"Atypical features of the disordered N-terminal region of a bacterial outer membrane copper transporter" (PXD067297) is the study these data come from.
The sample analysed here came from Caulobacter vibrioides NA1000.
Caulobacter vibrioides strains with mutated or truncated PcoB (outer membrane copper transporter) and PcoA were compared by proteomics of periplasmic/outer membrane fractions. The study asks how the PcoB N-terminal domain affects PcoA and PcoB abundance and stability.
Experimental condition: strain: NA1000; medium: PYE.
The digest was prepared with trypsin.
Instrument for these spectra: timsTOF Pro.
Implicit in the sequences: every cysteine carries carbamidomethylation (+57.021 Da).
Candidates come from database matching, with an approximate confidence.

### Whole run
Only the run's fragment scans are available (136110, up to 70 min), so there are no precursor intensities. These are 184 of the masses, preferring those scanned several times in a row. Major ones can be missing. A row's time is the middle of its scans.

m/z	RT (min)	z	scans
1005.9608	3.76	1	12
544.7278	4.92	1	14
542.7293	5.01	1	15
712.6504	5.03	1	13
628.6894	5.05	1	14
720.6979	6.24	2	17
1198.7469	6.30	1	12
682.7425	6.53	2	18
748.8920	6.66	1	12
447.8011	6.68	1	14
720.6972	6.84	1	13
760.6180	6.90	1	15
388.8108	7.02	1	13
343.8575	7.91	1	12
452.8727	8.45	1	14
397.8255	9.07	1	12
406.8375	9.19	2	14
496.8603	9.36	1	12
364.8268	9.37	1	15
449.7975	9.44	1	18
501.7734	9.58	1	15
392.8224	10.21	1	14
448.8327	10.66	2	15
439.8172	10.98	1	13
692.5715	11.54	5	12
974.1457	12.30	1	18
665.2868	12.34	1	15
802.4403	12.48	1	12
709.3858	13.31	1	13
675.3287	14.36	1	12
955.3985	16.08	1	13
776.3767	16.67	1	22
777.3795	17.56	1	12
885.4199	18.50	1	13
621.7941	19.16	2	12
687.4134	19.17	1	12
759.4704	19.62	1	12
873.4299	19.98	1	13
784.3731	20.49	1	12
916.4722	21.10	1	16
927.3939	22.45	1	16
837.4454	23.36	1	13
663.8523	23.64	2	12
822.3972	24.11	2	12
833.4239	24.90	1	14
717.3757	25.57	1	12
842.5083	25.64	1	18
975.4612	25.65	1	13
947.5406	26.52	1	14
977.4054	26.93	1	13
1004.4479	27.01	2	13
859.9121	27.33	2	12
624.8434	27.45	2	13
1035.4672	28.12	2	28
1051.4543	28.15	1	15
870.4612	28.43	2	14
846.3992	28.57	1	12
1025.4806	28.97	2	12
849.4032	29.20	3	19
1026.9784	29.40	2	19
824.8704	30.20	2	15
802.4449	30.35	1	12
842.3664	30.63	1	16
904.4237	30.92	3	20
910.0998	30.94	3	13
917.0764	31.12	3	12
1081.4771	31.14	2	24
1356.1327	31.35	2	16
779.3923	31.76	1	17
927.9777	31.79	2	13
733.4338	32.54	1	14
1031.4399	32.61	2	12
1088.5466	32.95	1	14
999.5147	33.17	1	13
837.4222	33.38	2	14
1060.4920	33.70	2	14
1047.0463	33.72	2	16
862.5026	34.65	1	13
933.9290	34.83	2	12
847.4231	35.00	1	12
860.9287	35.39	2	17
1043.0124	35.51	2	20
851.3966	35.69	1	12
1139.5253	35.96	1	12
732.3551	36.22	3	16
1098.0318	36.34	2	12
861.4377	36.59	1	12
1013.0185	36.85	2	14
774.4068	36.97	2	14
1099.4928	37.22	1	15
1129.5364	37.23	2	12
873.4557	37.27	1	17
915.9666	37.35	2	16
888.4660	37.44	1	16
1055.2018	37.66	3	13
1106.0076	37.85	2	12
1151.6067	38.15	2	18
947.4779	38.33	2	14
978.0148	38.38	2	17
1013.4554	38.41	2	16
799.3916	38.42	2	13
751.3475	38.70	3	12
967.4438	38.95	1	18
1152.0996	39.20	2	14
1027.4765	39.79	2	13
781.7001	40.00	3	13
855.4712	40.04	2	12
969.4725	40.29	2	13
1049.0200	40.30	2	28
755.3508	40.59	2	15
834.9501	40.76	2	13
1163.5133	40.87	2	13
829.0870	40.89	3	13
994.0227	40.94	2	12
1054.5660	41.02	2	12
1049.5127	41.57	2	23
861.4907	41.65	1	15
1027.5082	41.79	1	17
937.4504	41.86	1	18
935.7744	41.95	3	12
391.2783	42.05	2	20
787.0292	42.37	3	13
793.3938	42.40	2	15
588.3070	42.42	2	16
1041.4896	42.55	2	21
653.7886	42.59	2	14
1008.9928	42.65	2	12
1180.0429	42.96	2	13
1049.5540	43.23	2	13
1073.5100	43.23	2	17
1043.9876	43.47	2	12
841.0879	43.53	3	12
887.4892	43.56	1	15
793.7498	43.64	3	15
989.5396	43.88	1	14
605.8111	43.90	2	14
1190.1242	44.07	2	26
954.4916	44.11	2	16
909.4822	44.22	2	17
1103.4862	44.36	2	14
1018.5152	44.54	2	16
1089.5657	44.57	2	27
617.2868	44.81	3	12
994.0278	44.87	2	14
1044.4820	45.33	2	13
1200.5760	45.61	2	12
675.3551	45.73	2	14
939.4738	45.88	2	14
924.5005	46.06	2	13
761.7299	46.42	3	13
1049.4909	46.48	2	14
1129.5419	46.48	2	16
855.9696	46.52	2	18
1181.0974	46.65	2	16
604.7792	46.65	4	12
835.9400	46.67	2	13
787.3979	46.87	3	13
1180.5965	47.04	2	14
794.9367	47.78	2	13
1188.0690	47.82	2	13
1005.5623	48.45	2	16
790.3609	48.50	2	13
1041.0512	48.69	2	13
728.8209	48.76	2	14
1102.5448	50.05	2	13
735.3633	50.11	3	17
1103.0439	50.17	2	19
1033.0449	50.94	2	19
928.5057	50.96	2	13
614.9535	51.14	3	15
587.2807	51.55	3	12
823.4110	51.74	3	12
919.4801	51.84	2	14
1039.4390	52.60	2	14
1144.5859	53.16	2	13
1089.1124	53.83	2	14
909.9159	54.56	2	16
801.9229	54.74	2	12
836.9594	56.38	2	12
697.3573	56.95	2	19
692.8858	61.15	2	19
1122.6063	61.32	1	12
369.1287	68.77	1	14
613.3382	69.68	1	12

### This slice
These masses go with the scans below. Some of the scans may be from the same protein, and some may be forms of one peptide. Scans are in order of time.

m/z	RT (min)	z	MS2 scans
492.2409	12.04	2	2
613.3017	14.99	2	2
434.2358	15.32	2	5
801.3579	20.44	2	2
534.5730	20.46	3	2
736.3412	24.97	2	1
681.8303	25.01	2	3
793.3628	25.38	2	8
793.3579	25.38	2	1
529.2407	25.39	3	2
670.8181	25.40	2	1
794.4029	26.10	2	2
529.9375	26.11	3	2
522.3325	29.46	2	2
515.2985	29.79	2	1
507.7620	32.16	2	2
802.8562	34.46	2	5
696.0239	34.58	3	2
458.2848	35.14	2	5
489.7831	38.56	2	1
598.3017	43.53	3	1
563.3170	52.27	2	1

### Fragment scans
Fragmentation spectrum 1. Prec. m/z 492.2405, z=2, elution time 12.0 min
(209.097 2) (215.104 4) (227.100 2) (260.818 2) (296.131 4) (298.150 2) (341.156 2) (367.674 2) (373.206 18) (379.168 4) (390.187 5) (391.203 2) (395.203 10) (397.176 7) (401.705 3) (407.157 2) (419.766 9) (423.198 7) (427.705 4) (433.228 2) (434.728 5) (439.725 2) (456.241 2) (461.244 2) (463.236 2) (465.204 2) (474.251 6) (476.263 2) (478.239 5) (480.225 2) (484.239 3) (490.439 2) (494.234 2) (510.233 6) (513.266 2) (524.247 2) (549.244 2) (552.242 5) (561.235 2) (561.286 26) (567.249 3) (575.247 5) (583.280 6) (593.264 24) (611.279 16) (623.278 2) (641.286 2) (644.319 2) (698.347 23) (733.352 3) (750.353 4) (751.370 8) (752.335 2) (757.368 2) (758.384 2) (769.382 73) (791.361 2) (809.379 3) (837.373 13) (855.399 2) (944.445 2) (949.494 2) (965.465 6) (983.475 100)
Peak labels: 373.206 y3+; 474.251 y4+; 561.286 y5+; 698.347 y6+; 769.382 y7+; 434.728 y8++; 215.104 b2+; 423.198 b4+; 510.233 b5+; 611.279 b6+; 837.373 b8+; 456.241 y4-H2O+; 751.370 y7-H2O+; 593.264 b6-H2O+; 395.203 a4+; 583.280 a6+; 809.379 a8+; 983.475 precursor+; 227.100 PE internal
Likeliest peptide: DVAHSTPEK
Conf.: 0.99
From: Succinate--CoA ligase [ADP-forming] subunit beta (sucC, B8GYZ1)

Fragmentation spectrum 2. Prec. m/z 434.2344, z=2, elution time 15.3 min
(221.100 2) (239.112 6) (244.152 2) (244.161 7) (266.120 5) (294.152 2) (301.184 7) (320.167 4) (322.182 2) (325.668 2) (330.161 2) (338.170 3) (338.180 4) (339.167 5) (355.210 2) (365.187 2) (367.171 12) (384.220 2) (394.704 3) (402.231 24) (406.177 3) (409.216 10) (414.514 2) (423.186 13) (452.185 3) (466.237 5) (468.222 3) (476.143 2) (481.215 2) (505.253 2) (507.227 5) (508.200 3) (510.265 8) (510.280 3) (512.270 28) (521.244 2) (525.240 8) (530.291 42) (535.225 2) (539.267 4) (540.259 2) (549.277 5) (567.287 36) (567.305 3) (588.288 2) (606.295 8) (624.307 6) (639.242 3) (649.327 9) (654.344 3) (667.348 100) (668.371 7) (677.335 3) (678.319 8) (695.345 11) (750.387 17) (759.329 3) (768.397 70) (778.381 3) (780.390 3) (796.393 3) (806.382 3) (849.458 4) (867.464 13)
Peak labels: 244.161 y2+; 301.184 y3+; 402.231 y4+; 530.291 y5+; 667.348 y6+; 768.397 y7+; 338.180 b3+; 466.237 b4+; 567.287 b5+; 624.307 b6+; 384.220 y4-H2O+; 325.668 y6-NH3++; 750.387 y7-H2O+; 320.167 b3-H2O+; 549.277 b5-H2O+; 606.295 b6-H2O+; 867.464 precursor+; 221.100 TH-H2O internal; 239.112 TH internal; 367.171 THQ internal
Likeliest peptide: VTHQTGPK
Conf.: 0.99
From: Succinate--CoA ligase [ADP-forming] subunit beta (sucC, B8GYZ1)

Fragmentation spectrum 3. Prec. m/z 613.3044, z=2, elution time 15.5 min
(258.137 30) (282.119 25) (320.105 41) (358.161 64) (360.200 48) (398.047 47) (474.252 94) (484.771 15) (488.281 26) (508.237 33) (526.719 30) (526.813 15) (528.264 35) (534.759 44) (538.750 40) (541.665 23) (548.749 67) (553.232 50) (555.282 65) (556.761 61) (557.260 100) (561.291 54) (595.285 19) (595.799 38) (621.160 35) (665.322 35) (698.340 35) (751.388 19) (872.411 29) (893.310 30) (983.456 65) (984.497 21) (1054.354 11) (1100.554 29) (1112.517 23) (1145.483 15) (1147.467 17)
Relative to scan 1, the neutral mass is about 242.13 Da heavier. The peaks in common include that scan's y4+, y5+ and y6+. Moved by the same mass: that scan's b4+ to 665.322 (b6+ here).
Peak labels: 474.252 y4+; 561.291 y5+; 698.340 y6+; 1112.517 y10+; 556.761 y10++; 358.161 b3+; 528.264 b5+; 665.322 b6+
Likeliest peptide: IEDVAHSTPEK
Conf.: 0.99
From: Succinate--CoA ligase [ADP-forming] subunit beta (sucC, B8GYZ1)

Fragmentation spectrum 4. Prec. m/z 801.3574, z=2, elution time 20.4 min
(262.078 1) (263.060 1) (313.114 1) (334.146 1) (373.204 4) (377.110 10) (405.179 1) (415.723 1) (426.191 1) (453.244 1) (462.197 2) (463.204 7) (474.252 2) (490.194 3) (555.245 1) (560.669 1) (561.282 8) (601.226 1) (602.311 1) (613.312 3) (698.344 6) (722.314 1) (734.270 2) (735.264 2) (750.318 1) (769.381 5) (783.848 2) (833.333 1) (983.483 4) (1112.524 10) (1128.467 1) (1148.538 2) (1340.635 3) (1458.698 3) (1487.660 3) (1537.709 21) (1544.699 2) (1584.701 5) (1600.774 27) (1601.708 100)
Compared with scan 3, this peptide measures about 376.11 Da heavier. Recurring here: that scan's y4+, y5+, y6+ and y10+. Moved by the same mass: scan 3's b3+ to 734.270 (b7+ here).
Peak labels: 373.204 y3+; 474.252 y4+; 561.282 y5+; 698.344 y6+; 769.381 y7+; 983.483 y9+; 1112.524 y10+; 613.312 y11++; 1340.635 y12+; 1487.660 y13+; 1544.699 y14+; 377.110 b4+; 490.194 b5+; 734.270 b7+; 833.333 b8+; 1128.467 b11+; 313.114 b4-CH4SO+; 601.226 b6-H2O+; 462.197 a5+; 1601.708 precursor+
Likeliest peptide: GGM(+15.99)DIEDVAHSTPEK
Conf.: 0.99
From: Succinate--CoA ligase [ADP-forming] subunit beta (sucC, B8GYZ1)

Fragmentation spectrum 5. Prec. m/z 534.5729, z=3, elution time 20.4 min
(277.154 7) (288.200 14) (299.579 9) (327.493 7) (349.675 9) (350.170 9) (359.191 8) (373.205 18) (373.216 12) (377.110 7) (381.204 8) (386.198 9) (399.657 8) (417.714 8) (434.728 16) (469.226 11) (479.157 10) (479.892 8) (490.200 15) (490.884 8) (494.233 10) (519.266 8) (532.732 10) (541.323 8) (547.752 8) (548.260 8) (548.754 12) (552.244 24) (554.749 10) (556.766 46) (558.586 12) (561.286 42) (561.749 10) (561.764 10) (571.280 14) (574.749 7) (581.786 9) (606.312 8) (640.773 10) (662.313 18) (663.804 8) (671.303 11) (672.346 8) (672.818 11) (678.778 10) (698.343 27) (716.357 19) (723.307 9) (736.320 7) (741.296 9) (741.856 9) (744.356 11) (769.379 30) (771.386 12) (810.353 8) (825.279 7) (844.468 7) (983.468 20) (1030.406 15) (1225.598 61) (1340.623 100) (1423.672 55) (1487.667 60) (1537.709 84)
Same neutral mass as scan 4, in a different charge state and at about the same time. Shared peaks include scan 4's b5+, y3+, y5+, y6+, y7+, y9+, y12+ and y13+.
Peak labels: 373.205 y3+; 561.286 y5+; 698.343 y6+; 349.675 y6++; 769.379 y7+; 434.728 y8++; 983.468 y9+; 556.766 y10++; 1225.598 y11+; 1340.623 y12+; 1487.667 y13+; 377.110 b4+; 490.200 b5+; 547.752 y10-H2O++
Likeliest peptide: GGM(+15.99)DIEDVAHSTPEK
Conf.: 0.99
From: Succinate--CoA ligase [ADP-forming] subunit beta (sucC, B8GYZ1)

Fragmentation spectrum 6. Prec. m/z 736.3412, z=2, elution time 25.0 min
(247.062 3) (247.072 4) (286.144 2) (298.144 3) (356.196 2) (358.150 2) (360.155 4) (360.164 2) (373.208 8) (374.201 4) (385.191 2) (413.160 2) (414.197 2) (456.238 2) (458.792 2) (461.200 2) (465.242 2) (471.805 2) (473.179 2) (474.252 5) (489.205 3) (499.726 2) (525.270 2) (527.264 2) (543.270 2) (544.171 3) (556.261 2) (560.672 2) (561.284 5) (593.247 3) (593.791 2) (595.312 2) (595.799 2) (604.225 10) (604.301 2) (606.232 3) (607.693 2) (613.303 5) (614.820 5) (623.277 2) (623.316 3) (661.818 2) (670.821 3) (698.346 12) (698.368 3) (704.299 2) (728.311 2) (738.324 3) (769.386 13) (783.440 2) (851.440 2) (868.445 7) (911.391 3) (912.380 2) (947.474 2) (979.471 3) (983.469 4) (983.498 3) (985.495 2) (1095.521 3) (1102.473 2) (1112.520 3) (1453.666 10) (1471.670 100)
Relative to scan 3, the neutral mass is about 246.07 Da heavier. The peaks in common include that scan's y4+, y5+, y6+ and y10+. Shifted by that mass: that scan's b3+ to 604.225 (b5+ here), b6+ to 911.391 (b8+ here).
Peak labels: 373.208 y3+; 474.252 y4+; 561.284 y5+; 698.346 y6+; 769.386 y7+; 385.191 y7++; 868.445 y8+; 983.469 y9+; 1112.520 y10+; 613.303 y11++; 670.821 y12++; 247.072 b2+; 360.155 b3+; 489.205 b4+; 604.225 b5+; 911.391 b8+; 456.238 y4-H2O+; 543.270 y5-H2O+; 851.440 y8-NH3+; 604.301 y11-H2O++; 661.818 y12-H2O++; 1471.670 precursor+
Likeliest peptide: MDIEDVAHSTPEK
Conf.: 0.99
From: Succinate--CoA ligase [ADP-forming] subunit beta (sucC, B8GYZ1)

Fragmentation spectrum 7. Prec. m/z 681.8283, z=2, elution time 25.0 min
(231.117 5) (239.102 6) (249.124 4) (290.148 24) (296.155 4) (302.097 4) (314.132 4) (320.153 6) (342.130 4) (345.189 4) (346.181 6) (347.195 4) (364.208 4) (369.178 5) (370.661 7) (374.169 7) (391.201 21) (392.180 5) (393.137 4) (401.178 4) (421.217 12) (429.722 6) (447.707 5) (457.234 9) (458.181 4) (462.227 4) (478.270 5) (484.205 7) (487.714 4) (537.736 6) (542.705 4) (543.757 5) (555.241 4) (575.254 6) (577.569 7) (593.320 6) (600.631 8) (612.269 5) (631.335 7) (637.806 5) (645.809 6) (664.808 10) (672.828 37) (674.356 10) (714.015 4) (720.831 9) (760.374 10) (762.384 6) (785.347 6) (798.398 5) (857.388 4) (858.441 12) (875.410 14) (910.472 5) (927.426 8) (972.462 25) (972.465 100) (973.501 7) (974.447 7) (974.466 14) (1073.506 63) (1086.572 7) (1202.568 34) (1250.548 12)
Peak labels: 347.195 y3+; 631.335 y7+; 760.374 y8+; 875.410 y9+; 972.465 y10+; 1073.506 y11+; 290.148 b3+; 391.201 b4+; 857.388 y9-H2O+; 1202.568 y12-H2O+; 637.806 y13-NH3++; 785.347 b8-H2O+; 927.426 b10-H2O+; 672.828 precursor-H2O++; 249.124 FT internal; 314.132 TPD internal; 342.130 PDE internal; 484.205 PDEAA internal; 555.241 PDEAAA internal
Likeliest peptide: AAFTPDEAAAAAEK
Conf.: 0.90
From: Succinate--CoA ligase [ADP-forming] subunit beta (sucC, B8GYZ1)

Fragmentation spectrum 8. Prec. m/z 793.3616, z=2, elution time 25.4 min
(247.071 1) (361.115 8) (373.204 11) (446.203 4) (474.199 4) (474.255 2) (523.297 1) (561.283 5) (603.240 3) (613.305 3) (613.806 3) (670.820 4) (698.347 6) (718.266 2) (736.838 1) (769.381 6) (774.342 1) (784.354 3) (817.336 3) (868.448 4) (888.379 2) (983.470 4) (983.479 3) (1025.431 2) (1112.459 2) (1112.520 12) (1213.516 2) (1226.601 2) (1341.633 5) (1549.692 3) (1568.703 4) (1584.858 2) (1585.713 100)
Compared with scan 5, the neutral mass is about 15.99 Da lighter. Shared peaks include that scan's y3+, y5+, y6+, y7+ and y9+. Shifted by that mass: scan 5's b4+ to 361.115.
Peak labels: 373.204 y3+; 474.255 y4+; 561.283 y5+; 698.347 y6+; 769.381 y7+; 868.448 y8+; 983.479 y9+; 1112.520 y10+; 613.305 y11++; 670.820 y12++; 361.115 b4+; 474.199 b5+; 603.240 b6+; 718.266 b7+; 817.336 b8+; 888.379 b9+; 1025.431 b10+; 1112.459 b11+; 1213.516 b12+; 446.203 a5+; 784.354 precursor-H2O++; 1585.713 precursor+; 613.806 y11++ iso1
Likeliest peptide: GGMDIEDVAHSTPEK
Conf.: 0.99
From: Succinate--CoA ligase [ADP-forming] subunit beta (sucC, B8GYZ1)

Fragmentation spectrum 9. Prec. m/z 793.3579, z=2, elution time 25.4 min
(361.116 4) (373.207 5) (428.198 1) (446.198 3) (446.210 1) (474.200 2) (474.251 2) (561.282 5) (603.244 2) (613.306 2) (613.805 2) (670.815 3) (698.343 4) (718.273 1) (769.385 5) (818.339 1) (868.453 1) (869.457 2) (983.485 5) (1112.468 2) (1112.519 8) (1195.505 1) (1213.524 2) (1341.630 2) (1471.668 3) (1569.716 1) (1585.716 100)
The same precursor as scan 8 and at about the same time. The peaks in common include that scan's y5+, y6+, y7+, y8+, y9+, y10+, y11++ and y12++.
Peak labels: 373.207 y3+; 474.251 y4+; 561.282 y5+; 698.343 y6+; 769.385 y7+; 868.453 y8+; 983.485 y9+; 1112.519 y10+; 613.306 y11++; 670.815 y12++; 1471.668 y13+; 361.116 b4+; 474.200 b5+; 603.244 b6+; 718.273 b7+; 1112.468 b11+; 1213.524 b12+; 1195.505 b12-H2O+; 1585.716 precursor+; 613.805 y11++ iso1
Likeliest peptide: GGMDIEDVAHSTPEK
Conf.: 0.99
From: Succinate--CoA ligase [ADP-forming] subunit beta (sucC, B8GYZ1)

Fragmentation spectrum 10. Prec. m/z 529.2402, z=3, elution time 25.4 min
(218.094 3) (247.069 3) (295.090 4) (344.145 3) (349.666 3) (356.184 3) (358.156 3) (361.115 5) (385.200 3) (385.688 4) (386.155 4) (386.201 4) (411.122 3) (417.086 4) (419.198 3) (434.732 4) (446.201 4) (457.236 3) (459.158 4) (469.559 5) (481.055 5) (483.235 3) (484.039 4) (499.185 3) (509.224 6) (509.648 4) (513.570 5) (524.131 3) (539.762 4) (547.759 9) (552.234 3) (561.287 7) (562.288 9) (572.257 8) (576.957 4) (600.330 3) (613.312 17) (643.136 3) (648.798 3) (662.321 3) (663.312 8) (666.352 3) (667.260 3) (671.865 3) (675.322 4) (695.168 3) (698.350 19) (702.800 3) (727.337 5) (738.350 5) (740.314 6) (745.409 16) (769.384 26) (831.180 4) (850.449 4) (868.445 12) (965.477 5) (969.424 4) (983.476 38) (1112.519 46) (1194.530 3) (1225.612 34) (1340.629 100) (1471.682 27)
Same neutral mass as scan 9, in a different charge state and at about the same time. The peaks in common include scan 9's y5+, y6+, y7+, y8+, y9+, y10+, y11++ and y13+.
Peak labels: 561.287 y5+; 698.350 y6+; 769.384 y7+; 385.200 y7++; 868.445 y8+; 434.732 y8++; 983.476 y9+; 1112.519 y10+; 1225.612 y11+; 613.312 y11++; 1340.629 y12+; 1471.682 y13+; 361.115 b4+; 356.184 y3-NH3+; 457.236 y4-NH3+; 850.449 y8-H2O+; 965.477 y9-H2O+; 483.235 y9-H2O++; 547.759 y10-H2O++; 727.337 y13-H2O++; 218.094 a3+; 344.145 EDV internal
Likeliest peptide: GGMDIEDVAHSTPEK
Conf.: 0.99
From: Succinate--CoA ligase [ADP-forming] subunit beta (sucC, B8GYZ1)

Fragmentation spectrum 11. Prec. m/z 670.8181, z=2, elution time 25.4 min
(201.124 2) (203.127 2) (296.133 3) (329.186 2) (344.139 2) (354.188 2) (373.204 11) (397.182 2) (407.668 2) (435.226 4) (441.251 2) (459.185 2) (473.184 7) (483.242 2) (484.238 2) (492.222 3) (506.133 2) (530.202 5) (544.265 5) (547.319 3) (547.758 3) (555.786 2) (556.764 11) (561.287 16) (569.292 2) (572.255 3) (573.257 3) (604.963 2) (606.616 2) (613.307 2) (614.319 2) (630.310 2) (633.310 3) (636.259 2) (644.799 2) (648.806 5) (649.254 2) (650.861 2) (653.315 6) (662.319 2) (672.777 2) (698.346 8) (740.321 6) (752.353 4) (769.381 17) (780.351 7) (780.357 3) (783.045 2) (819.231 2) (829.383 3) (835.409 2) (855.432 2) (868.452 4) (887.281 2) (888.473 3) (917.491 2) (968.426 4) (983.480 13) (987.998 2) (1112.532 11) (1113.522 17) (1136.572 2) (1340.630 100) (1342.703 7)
Against scan 3, the neutral mass is about 115.03 Da heavier. Recurring here: scan 3's y5+, y6+, y10+ and y10++. Moved by the same mass: scan 3's b3+ to 473.184 (b4+ here), b6+ to 780.351 (b7+ here).
Peak labels: 373.204 y3+; 561.287 y5+; 698.346 y6+; 769.381 y7+; 868.452 y8+; 983.480 y9+; 1112.532 y10+; 556.764 y10++; 613.307 y11++; 473.184 b4+; 572.255 b5+; 780.351 b7+; 968.426 b9+; 544.265 y5-NH3+; 752.353 y7-NH3+; 483.242 y9-H2O++; 547.758 y10-H2O++; 201.124 a2+; 1340.630 precursor+; 296.133 AHS internal; 397.182 AHST internal
Likeliest peptide: DIEDVAHSTPEK
Conf.: 0.99
From: Succinate--CoA ligase [ADP-forming] subunit beta (sucC, B8GYZ1)

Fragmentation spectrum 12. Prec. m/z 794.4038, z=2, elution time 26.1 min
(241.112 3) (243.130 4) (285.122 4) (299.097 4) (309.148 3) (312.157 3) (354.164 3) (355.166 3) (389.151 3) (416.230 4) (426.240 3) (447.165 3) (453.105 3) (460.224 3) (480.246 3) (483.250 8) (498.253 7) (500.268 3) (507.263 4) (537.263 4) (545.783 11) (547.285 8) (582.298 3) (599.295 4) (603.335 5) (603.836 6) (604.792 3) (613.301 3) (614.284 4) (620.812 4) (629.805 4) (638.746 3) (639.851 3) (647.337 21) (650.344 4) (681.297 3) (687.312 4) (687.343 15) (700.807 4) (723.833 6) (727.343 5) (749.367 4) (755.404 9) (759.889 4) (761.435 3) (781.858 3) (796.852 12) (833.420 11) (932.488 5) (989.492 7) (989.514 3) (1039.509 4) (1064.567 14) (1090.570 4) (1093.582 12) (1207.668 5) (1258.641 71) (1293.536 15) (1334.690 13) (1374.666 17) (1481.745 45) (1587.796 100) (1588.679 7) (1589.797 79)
Peak labels: 647.337 y5+; 833.420 y6+; 932.488 y7+; 989.514 y8+; 1090.570 y9+; 545.783 y9++; 1258.641 y11+; 687.343 y12++; 498.253 b5+; 599.295 b6+; 755.404 b8+; 537.263 y9-NH3++; 620.812 y11-H2O++; 312.157 b3-H2O+; 480.246 b5-H2O+; 629.805 b12-H2O++; 426.240 PATGV internal
Likeliest peptide: TIDPATGVWPTHHR
Conf.: 0.99
From: Succinate--CoA ligase [ADP-forming] subunit beta (sucC, B8GYZ1)

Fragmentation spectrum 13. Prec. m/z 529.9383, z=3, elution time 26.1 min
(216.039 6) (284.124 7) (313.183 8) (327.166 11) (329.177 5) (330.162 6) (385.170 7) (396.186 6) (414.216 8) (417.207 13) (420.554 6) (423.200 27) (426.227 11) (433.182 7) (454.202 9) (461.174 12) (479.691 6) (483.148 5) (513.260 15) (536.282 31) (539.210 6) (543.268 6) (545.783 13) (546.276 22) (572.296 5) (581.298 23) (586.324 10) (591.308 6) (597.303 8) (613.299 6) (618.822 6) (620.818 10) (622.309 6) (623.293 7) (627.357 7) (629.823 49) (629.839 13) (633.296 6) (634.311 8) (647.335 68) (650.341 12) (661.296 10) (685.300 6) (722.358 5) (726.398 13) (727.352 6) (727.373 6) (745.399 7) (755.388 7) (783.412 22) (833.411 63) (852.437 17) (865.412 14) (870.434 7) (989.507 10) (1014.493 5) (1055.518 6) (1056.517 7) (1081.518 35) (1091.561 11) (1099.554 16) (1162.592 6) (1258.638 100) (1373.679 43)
The same neutral mass as scan 12, at another charge and at about the same time. Shared peaks include that scan's b8+, y5+, y6+, y8+, y9++ and y11+.
Peak labels: 647.335 y5+; 833.411 y6+; 417.207 y6++; 989.507 y8+; 545.783 y9++; 581.298 y10++; 1258.638 y11+; 629.823 y11++; 1373.679 y12+; 330.162 b3+; 755.388 b8+; 572.296 y10-H2O++; 620.818 y11-H2O++; 284.124 DPA internal; 327.166 PATG internal; 385.170 DPAT internal
Likeliest peptide: TIDPATGVWPTHHR
Conf.: 0.99
From: Succinate--CoA ligase [ADP-forming] subunit beta (sucC, B8GYZ1)

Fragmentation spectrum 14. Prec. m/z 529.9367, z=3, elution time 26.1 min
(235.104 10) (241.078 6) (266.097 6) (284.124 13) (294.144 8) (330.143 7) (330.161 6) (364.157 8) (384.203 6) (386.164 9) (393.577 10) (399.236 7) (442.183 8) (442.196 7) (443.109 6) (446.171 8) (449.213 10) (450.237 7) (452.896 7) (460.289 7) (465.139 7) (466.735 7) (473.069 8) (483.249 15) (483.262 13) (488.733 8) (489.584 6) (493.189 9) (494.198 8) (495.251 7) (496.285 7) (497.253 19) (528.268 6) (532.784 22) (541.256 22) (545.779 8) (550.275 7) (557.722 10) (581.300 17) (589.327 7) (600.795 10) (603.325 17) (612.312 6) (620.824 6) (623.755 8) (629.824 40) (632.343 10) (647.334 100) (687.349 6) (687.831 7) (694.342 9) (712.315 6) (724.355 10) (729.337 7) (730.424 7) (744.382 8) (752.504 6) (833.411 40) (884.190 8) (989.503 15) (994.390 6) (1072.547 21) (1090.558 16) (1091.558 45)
Same neutral mass as scan 12, in a different charge state and at about the same time. The peaks in common include that scan's y5+, y6+, y8+, y9+, y9++ and y12++.
Peak labels: 550.275 y4+; 647.334 y5+; 833.411 y6+; 989.503 y8+; 495.251 y8++; 1090.558 y9+; 545.779 y9++; 581.300 y10++; 629.824 y11++; 687.349 y12++; 330.161 b3+; 1072.547 y9-H2O+; 620.824 y11-H2O++; 284.124 DPA internal; 612.312 PATGVW internal
Likeliest peptide: TIDPATGVWPTHHR
Conf.: 0.99
From: Succinate--CoA ligase [ADP-forming] subunit beta (sucC, B8GYZ1)

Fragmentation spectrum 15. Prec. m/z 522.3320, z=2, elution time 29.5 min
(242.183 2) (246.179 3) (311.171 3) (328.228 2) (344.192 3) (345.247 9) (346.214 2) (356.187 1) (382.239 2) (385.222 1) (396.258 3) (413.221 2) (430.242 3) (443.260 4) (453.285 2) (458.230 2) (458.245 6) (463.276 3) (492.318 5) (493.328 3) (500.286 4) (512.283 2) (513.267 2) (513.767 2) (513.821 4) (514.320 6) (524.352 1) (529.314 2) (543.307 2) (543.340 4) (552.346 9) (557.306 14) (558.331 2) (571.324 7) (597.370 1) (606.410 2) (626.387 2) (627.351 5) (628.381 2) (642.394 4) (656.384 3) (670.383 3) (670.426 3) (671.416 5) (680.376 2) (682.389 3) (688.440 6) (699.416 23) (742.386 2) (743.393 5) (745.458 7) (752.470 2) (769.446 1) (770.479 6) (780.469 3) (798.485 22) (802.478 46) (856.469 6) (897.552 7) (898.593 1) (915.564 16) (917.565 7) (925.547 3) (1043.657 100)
Peak labels: 246.179 y2+; 345.247 y3+; 492.318 y4+; 688.440 y6+; 745.458 y7+; 802.478 y8+; 915.564 y9+; 242.183 b2+; 453.285 b5+; 552.346 b6+; 699.416 b7+; 798.485 b8+; 897.552 b9+; 671.416 y6-NH3+; 682.389 b7-NH3+; 780.469 b8-H2O+; 524.352 a6+; 513.821 precursor-NH3++; 1043.657 precursor+; 311.171 GGPV internal; 346.214 VFV internal; 443.260 PVFV internal
Likeliest peptide: KLGGPVFVVK
Conf.: 0.99
From: Succinate--CoA ligase [ADP-forming] subunit beta (sucC, B8GYZ1)

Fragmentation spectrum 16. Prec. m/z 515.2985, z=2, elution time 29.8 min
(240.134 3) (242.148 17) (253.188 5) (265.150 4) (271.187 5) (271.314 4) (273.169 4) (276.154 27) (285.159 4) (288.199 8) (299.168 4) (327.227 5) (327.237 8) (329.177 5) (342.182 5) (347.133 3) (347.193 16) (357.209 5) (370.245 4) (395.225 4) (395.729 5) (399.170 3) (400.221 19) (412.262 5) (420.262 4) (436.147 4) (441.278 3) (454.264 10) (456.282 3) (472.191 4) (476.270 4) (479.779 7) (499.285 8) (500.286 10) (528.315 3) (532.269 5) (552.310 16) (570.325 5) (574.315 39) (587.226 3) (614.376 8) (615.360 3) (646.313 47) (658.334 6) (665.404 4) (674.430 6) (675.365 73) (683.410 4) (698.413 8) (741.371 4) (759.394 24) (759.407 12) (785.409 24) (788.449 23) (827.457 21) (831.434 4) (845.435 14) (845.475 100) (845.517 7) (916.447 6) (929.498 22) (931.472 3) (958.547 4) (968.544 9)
Peak labels: 276.154 y2+; 347.193 y3+; 574.315 y6+; 675.365 y7+; 788.449 y8+; 845.475 y9+; 958.547 y10+; 479.779 y10++; 242.148 b3+; 456.282 b5+; 570.325 b7+; 683.410 b8+; 329.177 y3-H2O+; 499.285 y5-H2O+; 658.334 y7-NH3+; 827.457 y9-H2O+; 552.310 b7-H2O+; 665.404 b8-H2O+; 299.168 GGLA internal; 370.245 GLAK internal
Likeliest peptide: ALGLTGGLAKE
Conf.: 0.99
From: Succinate--CoA ligase [ADP-forming] subunit beta (sucC, B8GYZ1)

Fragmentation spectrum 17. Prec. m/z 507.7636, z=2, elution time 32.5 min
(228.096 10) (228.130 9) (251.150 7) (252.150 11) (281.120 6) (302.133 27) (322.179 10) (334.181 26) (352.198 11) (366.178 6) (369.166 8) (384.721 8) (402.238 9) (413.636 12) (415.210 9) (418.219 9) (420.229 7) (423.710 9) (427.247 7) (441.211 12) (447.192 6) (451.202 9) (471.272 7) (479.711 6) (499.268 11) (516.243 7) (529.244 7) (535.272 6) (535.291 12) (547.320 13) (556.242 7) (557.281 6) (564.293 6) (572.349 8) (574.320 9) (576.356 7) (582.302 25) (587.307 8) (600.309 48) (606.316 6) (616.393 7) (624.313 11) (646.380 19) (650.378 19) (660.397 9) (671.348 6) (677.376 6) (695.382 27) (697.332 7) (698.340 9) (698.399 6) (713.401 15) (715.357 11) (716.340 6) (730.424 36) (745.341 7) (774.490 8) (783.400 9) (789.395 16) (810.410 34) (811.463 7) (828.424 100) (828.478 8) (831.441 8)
Peak labels: 302.133 y3+; 251.150 b2+; 352.198 b3+; 499.268 b4+; 600.309 b5+; 713.401 b6+; 828.424 b7+; 334.181 b3-H2O+; 582.302 b5-H2O+; 695.382 b6-H2O+; 810.410 b7-H2O+; 471.272 a4+
Likeliest peptide: IHTFTIDPA
Conf.: 0.98
From: Succinate--CoA ligase [ADP-forming] subunit beta (sucC, B8GYZ1)

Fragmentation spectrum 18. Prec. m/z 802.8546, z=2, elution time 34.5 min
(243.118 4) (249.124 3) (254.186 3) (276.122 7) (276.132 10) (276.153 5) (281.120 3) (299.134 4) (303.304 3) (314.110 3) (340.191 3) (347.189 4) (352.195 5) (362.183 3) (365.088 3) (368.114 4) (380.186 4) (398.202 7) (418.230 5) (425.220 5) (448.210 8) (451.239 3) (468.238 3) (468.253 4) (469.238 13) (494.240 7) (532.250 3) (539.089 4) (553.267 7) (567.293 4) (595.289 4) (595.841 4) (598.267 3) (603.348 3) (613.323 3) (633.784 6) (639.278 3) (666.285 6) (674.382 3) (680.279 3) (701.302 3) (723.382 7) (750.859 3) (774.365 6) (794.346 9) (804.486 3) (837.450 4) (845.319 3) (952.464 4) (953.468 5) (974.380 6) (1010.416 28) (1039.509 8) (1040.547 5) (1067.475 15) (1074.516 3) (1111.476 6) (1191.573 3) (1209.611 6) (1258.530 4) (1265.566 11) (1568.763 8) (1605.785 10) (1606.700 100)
Peak labels: 276.153 y2+; 347.189 y3+; 418.230 y4+; 1010.416 y10+; 1111.476 y11+; 276.132 b3+; 494.240 b5+; 595.289 b6+; 845.319 b8+; 974.380 b9+; 1258.530 b13+; 613.323 y7-H2O+; 567.293 a6+; 794.346 precursor-NH3++
Likeliest peptide: GFAAFTPDEAAAAAEK with a potassium ion in place of a proton (+37.956 Da) (unlocalised)
Conf.: 0.90
From: Succinate--CoA ligase [ADP-forming] subunit beta (sucC, B8GYZ1)

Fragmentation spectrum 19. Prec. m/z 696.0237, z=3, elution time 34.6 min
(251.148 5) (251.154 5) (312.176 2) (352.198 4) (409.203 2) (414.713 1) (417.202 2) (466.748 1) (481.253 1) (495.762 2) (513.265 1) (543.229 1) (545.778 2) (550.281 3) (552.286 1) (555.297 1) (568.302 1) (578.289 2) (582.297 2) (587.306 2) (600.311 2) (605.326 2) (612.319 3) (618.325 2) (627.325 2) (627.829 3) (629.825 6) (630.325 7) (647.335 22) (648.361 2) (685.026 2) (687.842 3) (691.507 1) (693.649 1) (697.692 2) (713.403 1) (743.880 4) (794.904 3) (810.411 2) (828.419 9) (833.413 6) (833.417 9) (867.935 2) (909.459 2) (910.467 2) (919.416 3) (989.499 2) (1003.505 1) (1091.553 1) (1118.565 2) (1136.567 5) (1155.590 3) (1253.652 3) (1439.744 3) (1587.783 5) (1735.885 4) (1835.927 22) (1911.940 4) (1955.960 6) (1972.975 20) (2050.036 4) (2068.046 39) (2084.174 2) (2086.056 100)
Against scan 13, this peptide measures about 498.26 Da heavier. Shared peaks include that scan's y5+, y6+, y8+, y9++ and y11++. Shifted by that mass: that scan's b3+ to 828.419 (b7+ here), b8+ to 1253.652 (b12+ here).
Peak labels: 312.176 y2+; 550.281 y4+; 647.335 y5+; 833.417 y6+; 466.748 y7++; 989.499 y8+; 545.778 y9++; 629.825 y11++; 743.880 y13++; 1587.783 y14+; 867.935 y15++; 1835.927 y16+; 1972.975 y17+; 251.148 b2+; 352.198 b3+; 600.311 b5+; 713.403 b6+; 828.419 b7+; 414.713 b7++; 1253.652 b12+; 627.325 b12++; 1439.744 b13+; 1911.940 b17+; 909.459 y16-H2O++; 1955.960 y17-NH3+; 481.253 b4-H2O+; 582.297 b5-H2O+; 810.411 b7-H2O+; 1136.567 b11-H2O+; 618.325 b12-H2O++; 2086.056 precursor+; 630.325 y11++ iso1
Likeliest peptide: IHTFTIDPATGVWPTHHR
Conf.: 0.99
From: Succinate--CoA ligase [ADP-forming] subunit beta (sucC, B8GYZ1)

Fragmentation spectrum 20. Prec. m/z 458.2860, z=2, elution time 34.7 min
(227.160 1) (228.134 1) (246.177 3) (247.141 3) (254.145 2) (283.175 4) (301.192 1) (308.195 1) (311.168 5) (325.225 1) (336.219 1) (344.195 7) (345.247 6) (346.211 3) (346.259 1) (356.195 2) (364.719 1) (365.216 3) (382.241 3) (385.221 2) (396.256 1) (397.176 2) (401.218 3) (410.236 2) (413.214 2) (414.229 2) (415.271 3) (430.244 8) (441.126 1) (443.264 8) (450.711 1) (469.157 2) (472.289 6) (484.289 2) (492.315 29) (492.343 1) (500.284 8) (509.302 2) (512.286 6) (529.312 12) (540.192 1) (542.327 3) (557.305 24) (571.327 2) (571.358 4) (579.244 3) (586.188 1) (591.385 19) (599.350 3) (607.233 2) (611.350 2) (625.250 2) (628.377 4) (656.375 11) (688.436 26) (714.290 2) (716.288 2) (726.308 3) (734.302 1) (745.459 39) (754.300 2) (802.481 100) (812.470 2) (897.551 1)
Against scan 15, this peptide measures about 128.09 Da lighter. Shared peaks include that scan's y2+, y3+, y4+, y6+, y7+ and y8+. Moved by the same mass: scan 15's b7+ to 571.327 (b6+ here).
Peak labels: 246.177 y2+; 345.247 y3+; 492.315 y4+; 591.385 y5+; 688.436 y6+; 745.459 y7+; 802.481 y8+; 228.134 b3+; 571.327 b6+; 364.719 y7-NH3++; 247.141 VF internal; 311.168 GGPV internal; 344.195 PVF internal; 346.211 VFV internal; 401.218 GPVF internal; 443.264 PVFV internal
Likeliest peptide: LGGPVFVVK
Conf.: 0.99
From: Succinate--CoA ligase [ADP-forming] subunit beta (sucC, B8GYZ1)

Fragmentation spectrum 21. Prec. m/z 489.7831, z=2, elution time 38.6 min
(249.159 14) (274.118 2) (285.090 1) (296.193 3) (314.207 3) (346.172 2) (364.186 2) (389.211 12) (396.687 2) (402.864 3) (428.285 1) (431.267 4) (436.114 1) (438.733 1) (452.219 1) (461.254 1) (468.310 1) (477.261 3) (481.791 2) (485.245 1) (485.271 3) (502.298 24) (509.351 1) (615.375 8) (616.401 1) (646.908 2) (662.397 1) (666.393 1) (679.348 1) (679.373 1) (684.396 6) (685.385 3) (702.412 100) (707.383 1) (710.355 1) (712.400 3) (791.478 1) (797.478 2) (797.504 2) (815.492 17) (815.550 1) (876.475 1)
Peak labels: 389.211 y3+; 502.298 y4+; 615.375 y5+; 702.412 y6+; 815.492 y7+; 364.186 b3+; 477.261 b4+; 485.271 y4-NH3+; 684.396 y6-H2O+; 685.385 y6-NH3+; 797.478 y7-H2O+; 346.172 b3-H2O+; 249.159 a2+; 296.193 LSL-H2O internal; 314.207 LSL internal
Likeliest peptide: YLSLLVDR
Conf.: 0.99
From: Succinate--CoA ligase [ADP-forming] subunit beta (sucC, B8GYZ1)

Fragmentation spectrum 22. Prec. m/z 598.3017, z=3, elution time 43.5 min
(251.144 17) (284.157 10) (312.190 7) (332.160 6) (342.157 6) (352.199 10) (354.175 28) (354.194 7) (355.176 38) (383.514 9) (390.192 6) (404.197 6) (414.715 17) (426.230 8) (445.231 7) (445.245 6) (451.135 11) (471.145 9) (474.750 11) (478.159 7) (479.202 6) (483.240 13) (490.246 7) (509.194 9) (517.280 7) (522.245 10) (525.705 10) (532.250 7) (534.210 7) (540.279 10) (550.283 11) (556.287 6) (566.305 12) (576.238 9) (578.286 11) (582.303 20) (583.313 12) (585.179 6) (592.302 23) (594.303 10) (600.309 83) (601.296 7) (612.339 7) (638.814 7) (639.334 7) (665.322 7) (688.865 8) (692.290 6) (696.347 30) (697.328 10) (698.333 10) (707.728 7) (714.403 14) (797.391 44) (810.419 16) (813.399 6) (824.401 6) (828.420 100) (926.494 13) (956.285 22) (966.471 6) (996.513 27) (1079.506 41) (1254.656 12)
Compared with scan 19, this peptide measures about 293.17 Da lighter. The peaks in common include scan 19's b3+, b5+, b7+ and b7++. Moved by the same mass, divided by the ion's charge: that scan's y5+ to 354.175 (y3+ here), y8+ to 696.347 (y6+ here), y11++ to 483.240 (y9++ here).
Peak labels: 354.175 y3+; 639.334 y5+; 696.347 y6+; 797.391 y7+; 483.240 y9++; 352.199 b3+; 600.309 b5+; 828.420 b7+; 414.715 b7++; 996.513 b9+; 522.245 y4-H2O+; 390.192 y7-H2O++; 638.814 y12-H2O++; 582.303 b5-H2O+; 810.419 b7-H2O+; 540.279 b10-H2O++; 592.302 precursor-H2O+++
Likeliest peptide: IHTFTIDPATGVWPTH
Conf.: 0.90
From: Succinate--CoA ligase [ADP-forming] subunit beta (sucC, B8GYZ1)

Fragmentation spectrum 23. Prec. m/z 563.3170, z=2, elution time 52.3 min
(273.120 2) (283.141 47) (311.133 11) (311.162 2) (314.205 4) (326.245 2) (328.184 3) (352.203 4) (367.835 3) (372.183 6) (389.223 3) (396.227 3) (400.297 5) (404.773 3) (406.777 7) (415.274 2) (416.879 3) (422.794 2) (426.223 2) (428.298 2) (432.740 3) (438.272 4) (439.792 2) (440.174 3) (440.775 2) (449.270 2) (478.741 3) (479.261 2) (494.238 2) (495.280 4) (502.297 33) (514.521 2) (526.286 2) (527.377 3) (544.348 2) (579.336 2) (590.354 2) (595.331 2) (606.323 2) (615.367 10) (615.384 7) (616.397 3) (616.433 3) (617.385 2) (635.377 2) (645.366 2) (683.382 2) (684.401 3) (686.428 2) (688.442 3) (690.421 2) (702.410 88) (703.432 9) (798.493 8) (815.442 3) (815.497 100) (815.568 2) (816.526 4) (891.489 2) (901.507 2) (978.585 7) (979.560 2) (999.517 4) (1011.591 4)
Relative to scan 21, the neutral mass is about 147.07 Da heavier. The peaks in common include scan 21's y4+, y5+, y6+ and y7+.
Peak labels: 502.297 y4+; 615.384 y5+; 702.410 y6+; 815.497 y7+; 311.133 b2+; 273.120 y2-NH3+; 372.183 y3-NH3+; 684.401 y6-H2O+; 606.323 b5-H2O+; 283.141 a2+; 396.227 a3+; 314.205 LSL internal; 326.245 LLV internal; 328.184 LVD internal
Likeliest peptide: FYLSLLVDR
Conf.: 0.98
From: Succinate--CoA ligase [ADP-forming] subunit beta (sucC, B8GYZ1)

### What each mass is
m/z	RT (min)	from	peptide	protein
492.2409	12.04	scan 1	DVAHSTPEK	sucC
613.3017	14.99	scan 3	IEDVAHSTPEK	sucC
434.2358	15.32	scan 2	VTHQTGPK	sucC
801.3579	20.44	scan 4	GGM(+15.99)DIEDVAHSTPEK	sucC
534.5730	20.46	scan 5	GGM(+15.99)DIEDVAHSTPEK	sucC
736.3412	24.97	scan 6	MDIEDVAHSTPEK	sucC
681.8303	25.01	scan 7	AAFTPDEAAAAAEK	sucC
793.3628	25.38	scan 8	GGMDIEDVAHSTPEK	sucC
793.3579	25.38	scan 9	GGMDIEDVAHSTPEK	sucC
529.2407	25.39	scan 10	GGMDIEDVAHSTPEK	sucC
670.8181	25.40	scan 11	DIEDVAHSTPEK	sucC
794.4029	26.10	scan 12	TIDPATGVWPTHHR	sucC
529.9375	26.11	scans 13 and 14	TIDPATGVWPTHHR	sucC
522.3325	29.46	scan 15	KLGGPVFVVK	sucC
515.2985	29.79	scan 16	ALGLTGGLAKE	sucC
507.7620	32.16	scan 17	IHTFTIDPA	sucC
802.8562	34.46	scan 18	GFAAFTPDEAAAAAEK + a potassium ion in place of a proton (+37.956 Da) (site open)	sucC
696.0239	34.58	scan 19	IHTFTIDPATGVWPTHHR	sucC
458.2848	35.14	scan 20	LGGPVFVVK	sucC
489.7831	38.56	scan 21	YLSLLVDR	sucC
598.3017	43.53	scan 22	IHTFTIDPATGVWPTH	sucC
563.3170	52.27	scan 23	FYLSLLVDR	sucC

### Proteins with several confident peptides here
- Scans 1, 2, 3, 4, 5, 6, 7, 8, 9, 10, 11, 12, 13, 14, 15, 16, 17, 18, 19, 20, 21, 22 and 23: 17 peptides of Succinate--CoA ligase [ADP-forming] subunit beta (sucC, B8GYZ1). These scans cover residues 22-46, 92-99, 118-126, 139-171 and 176-186 of its 399 residues.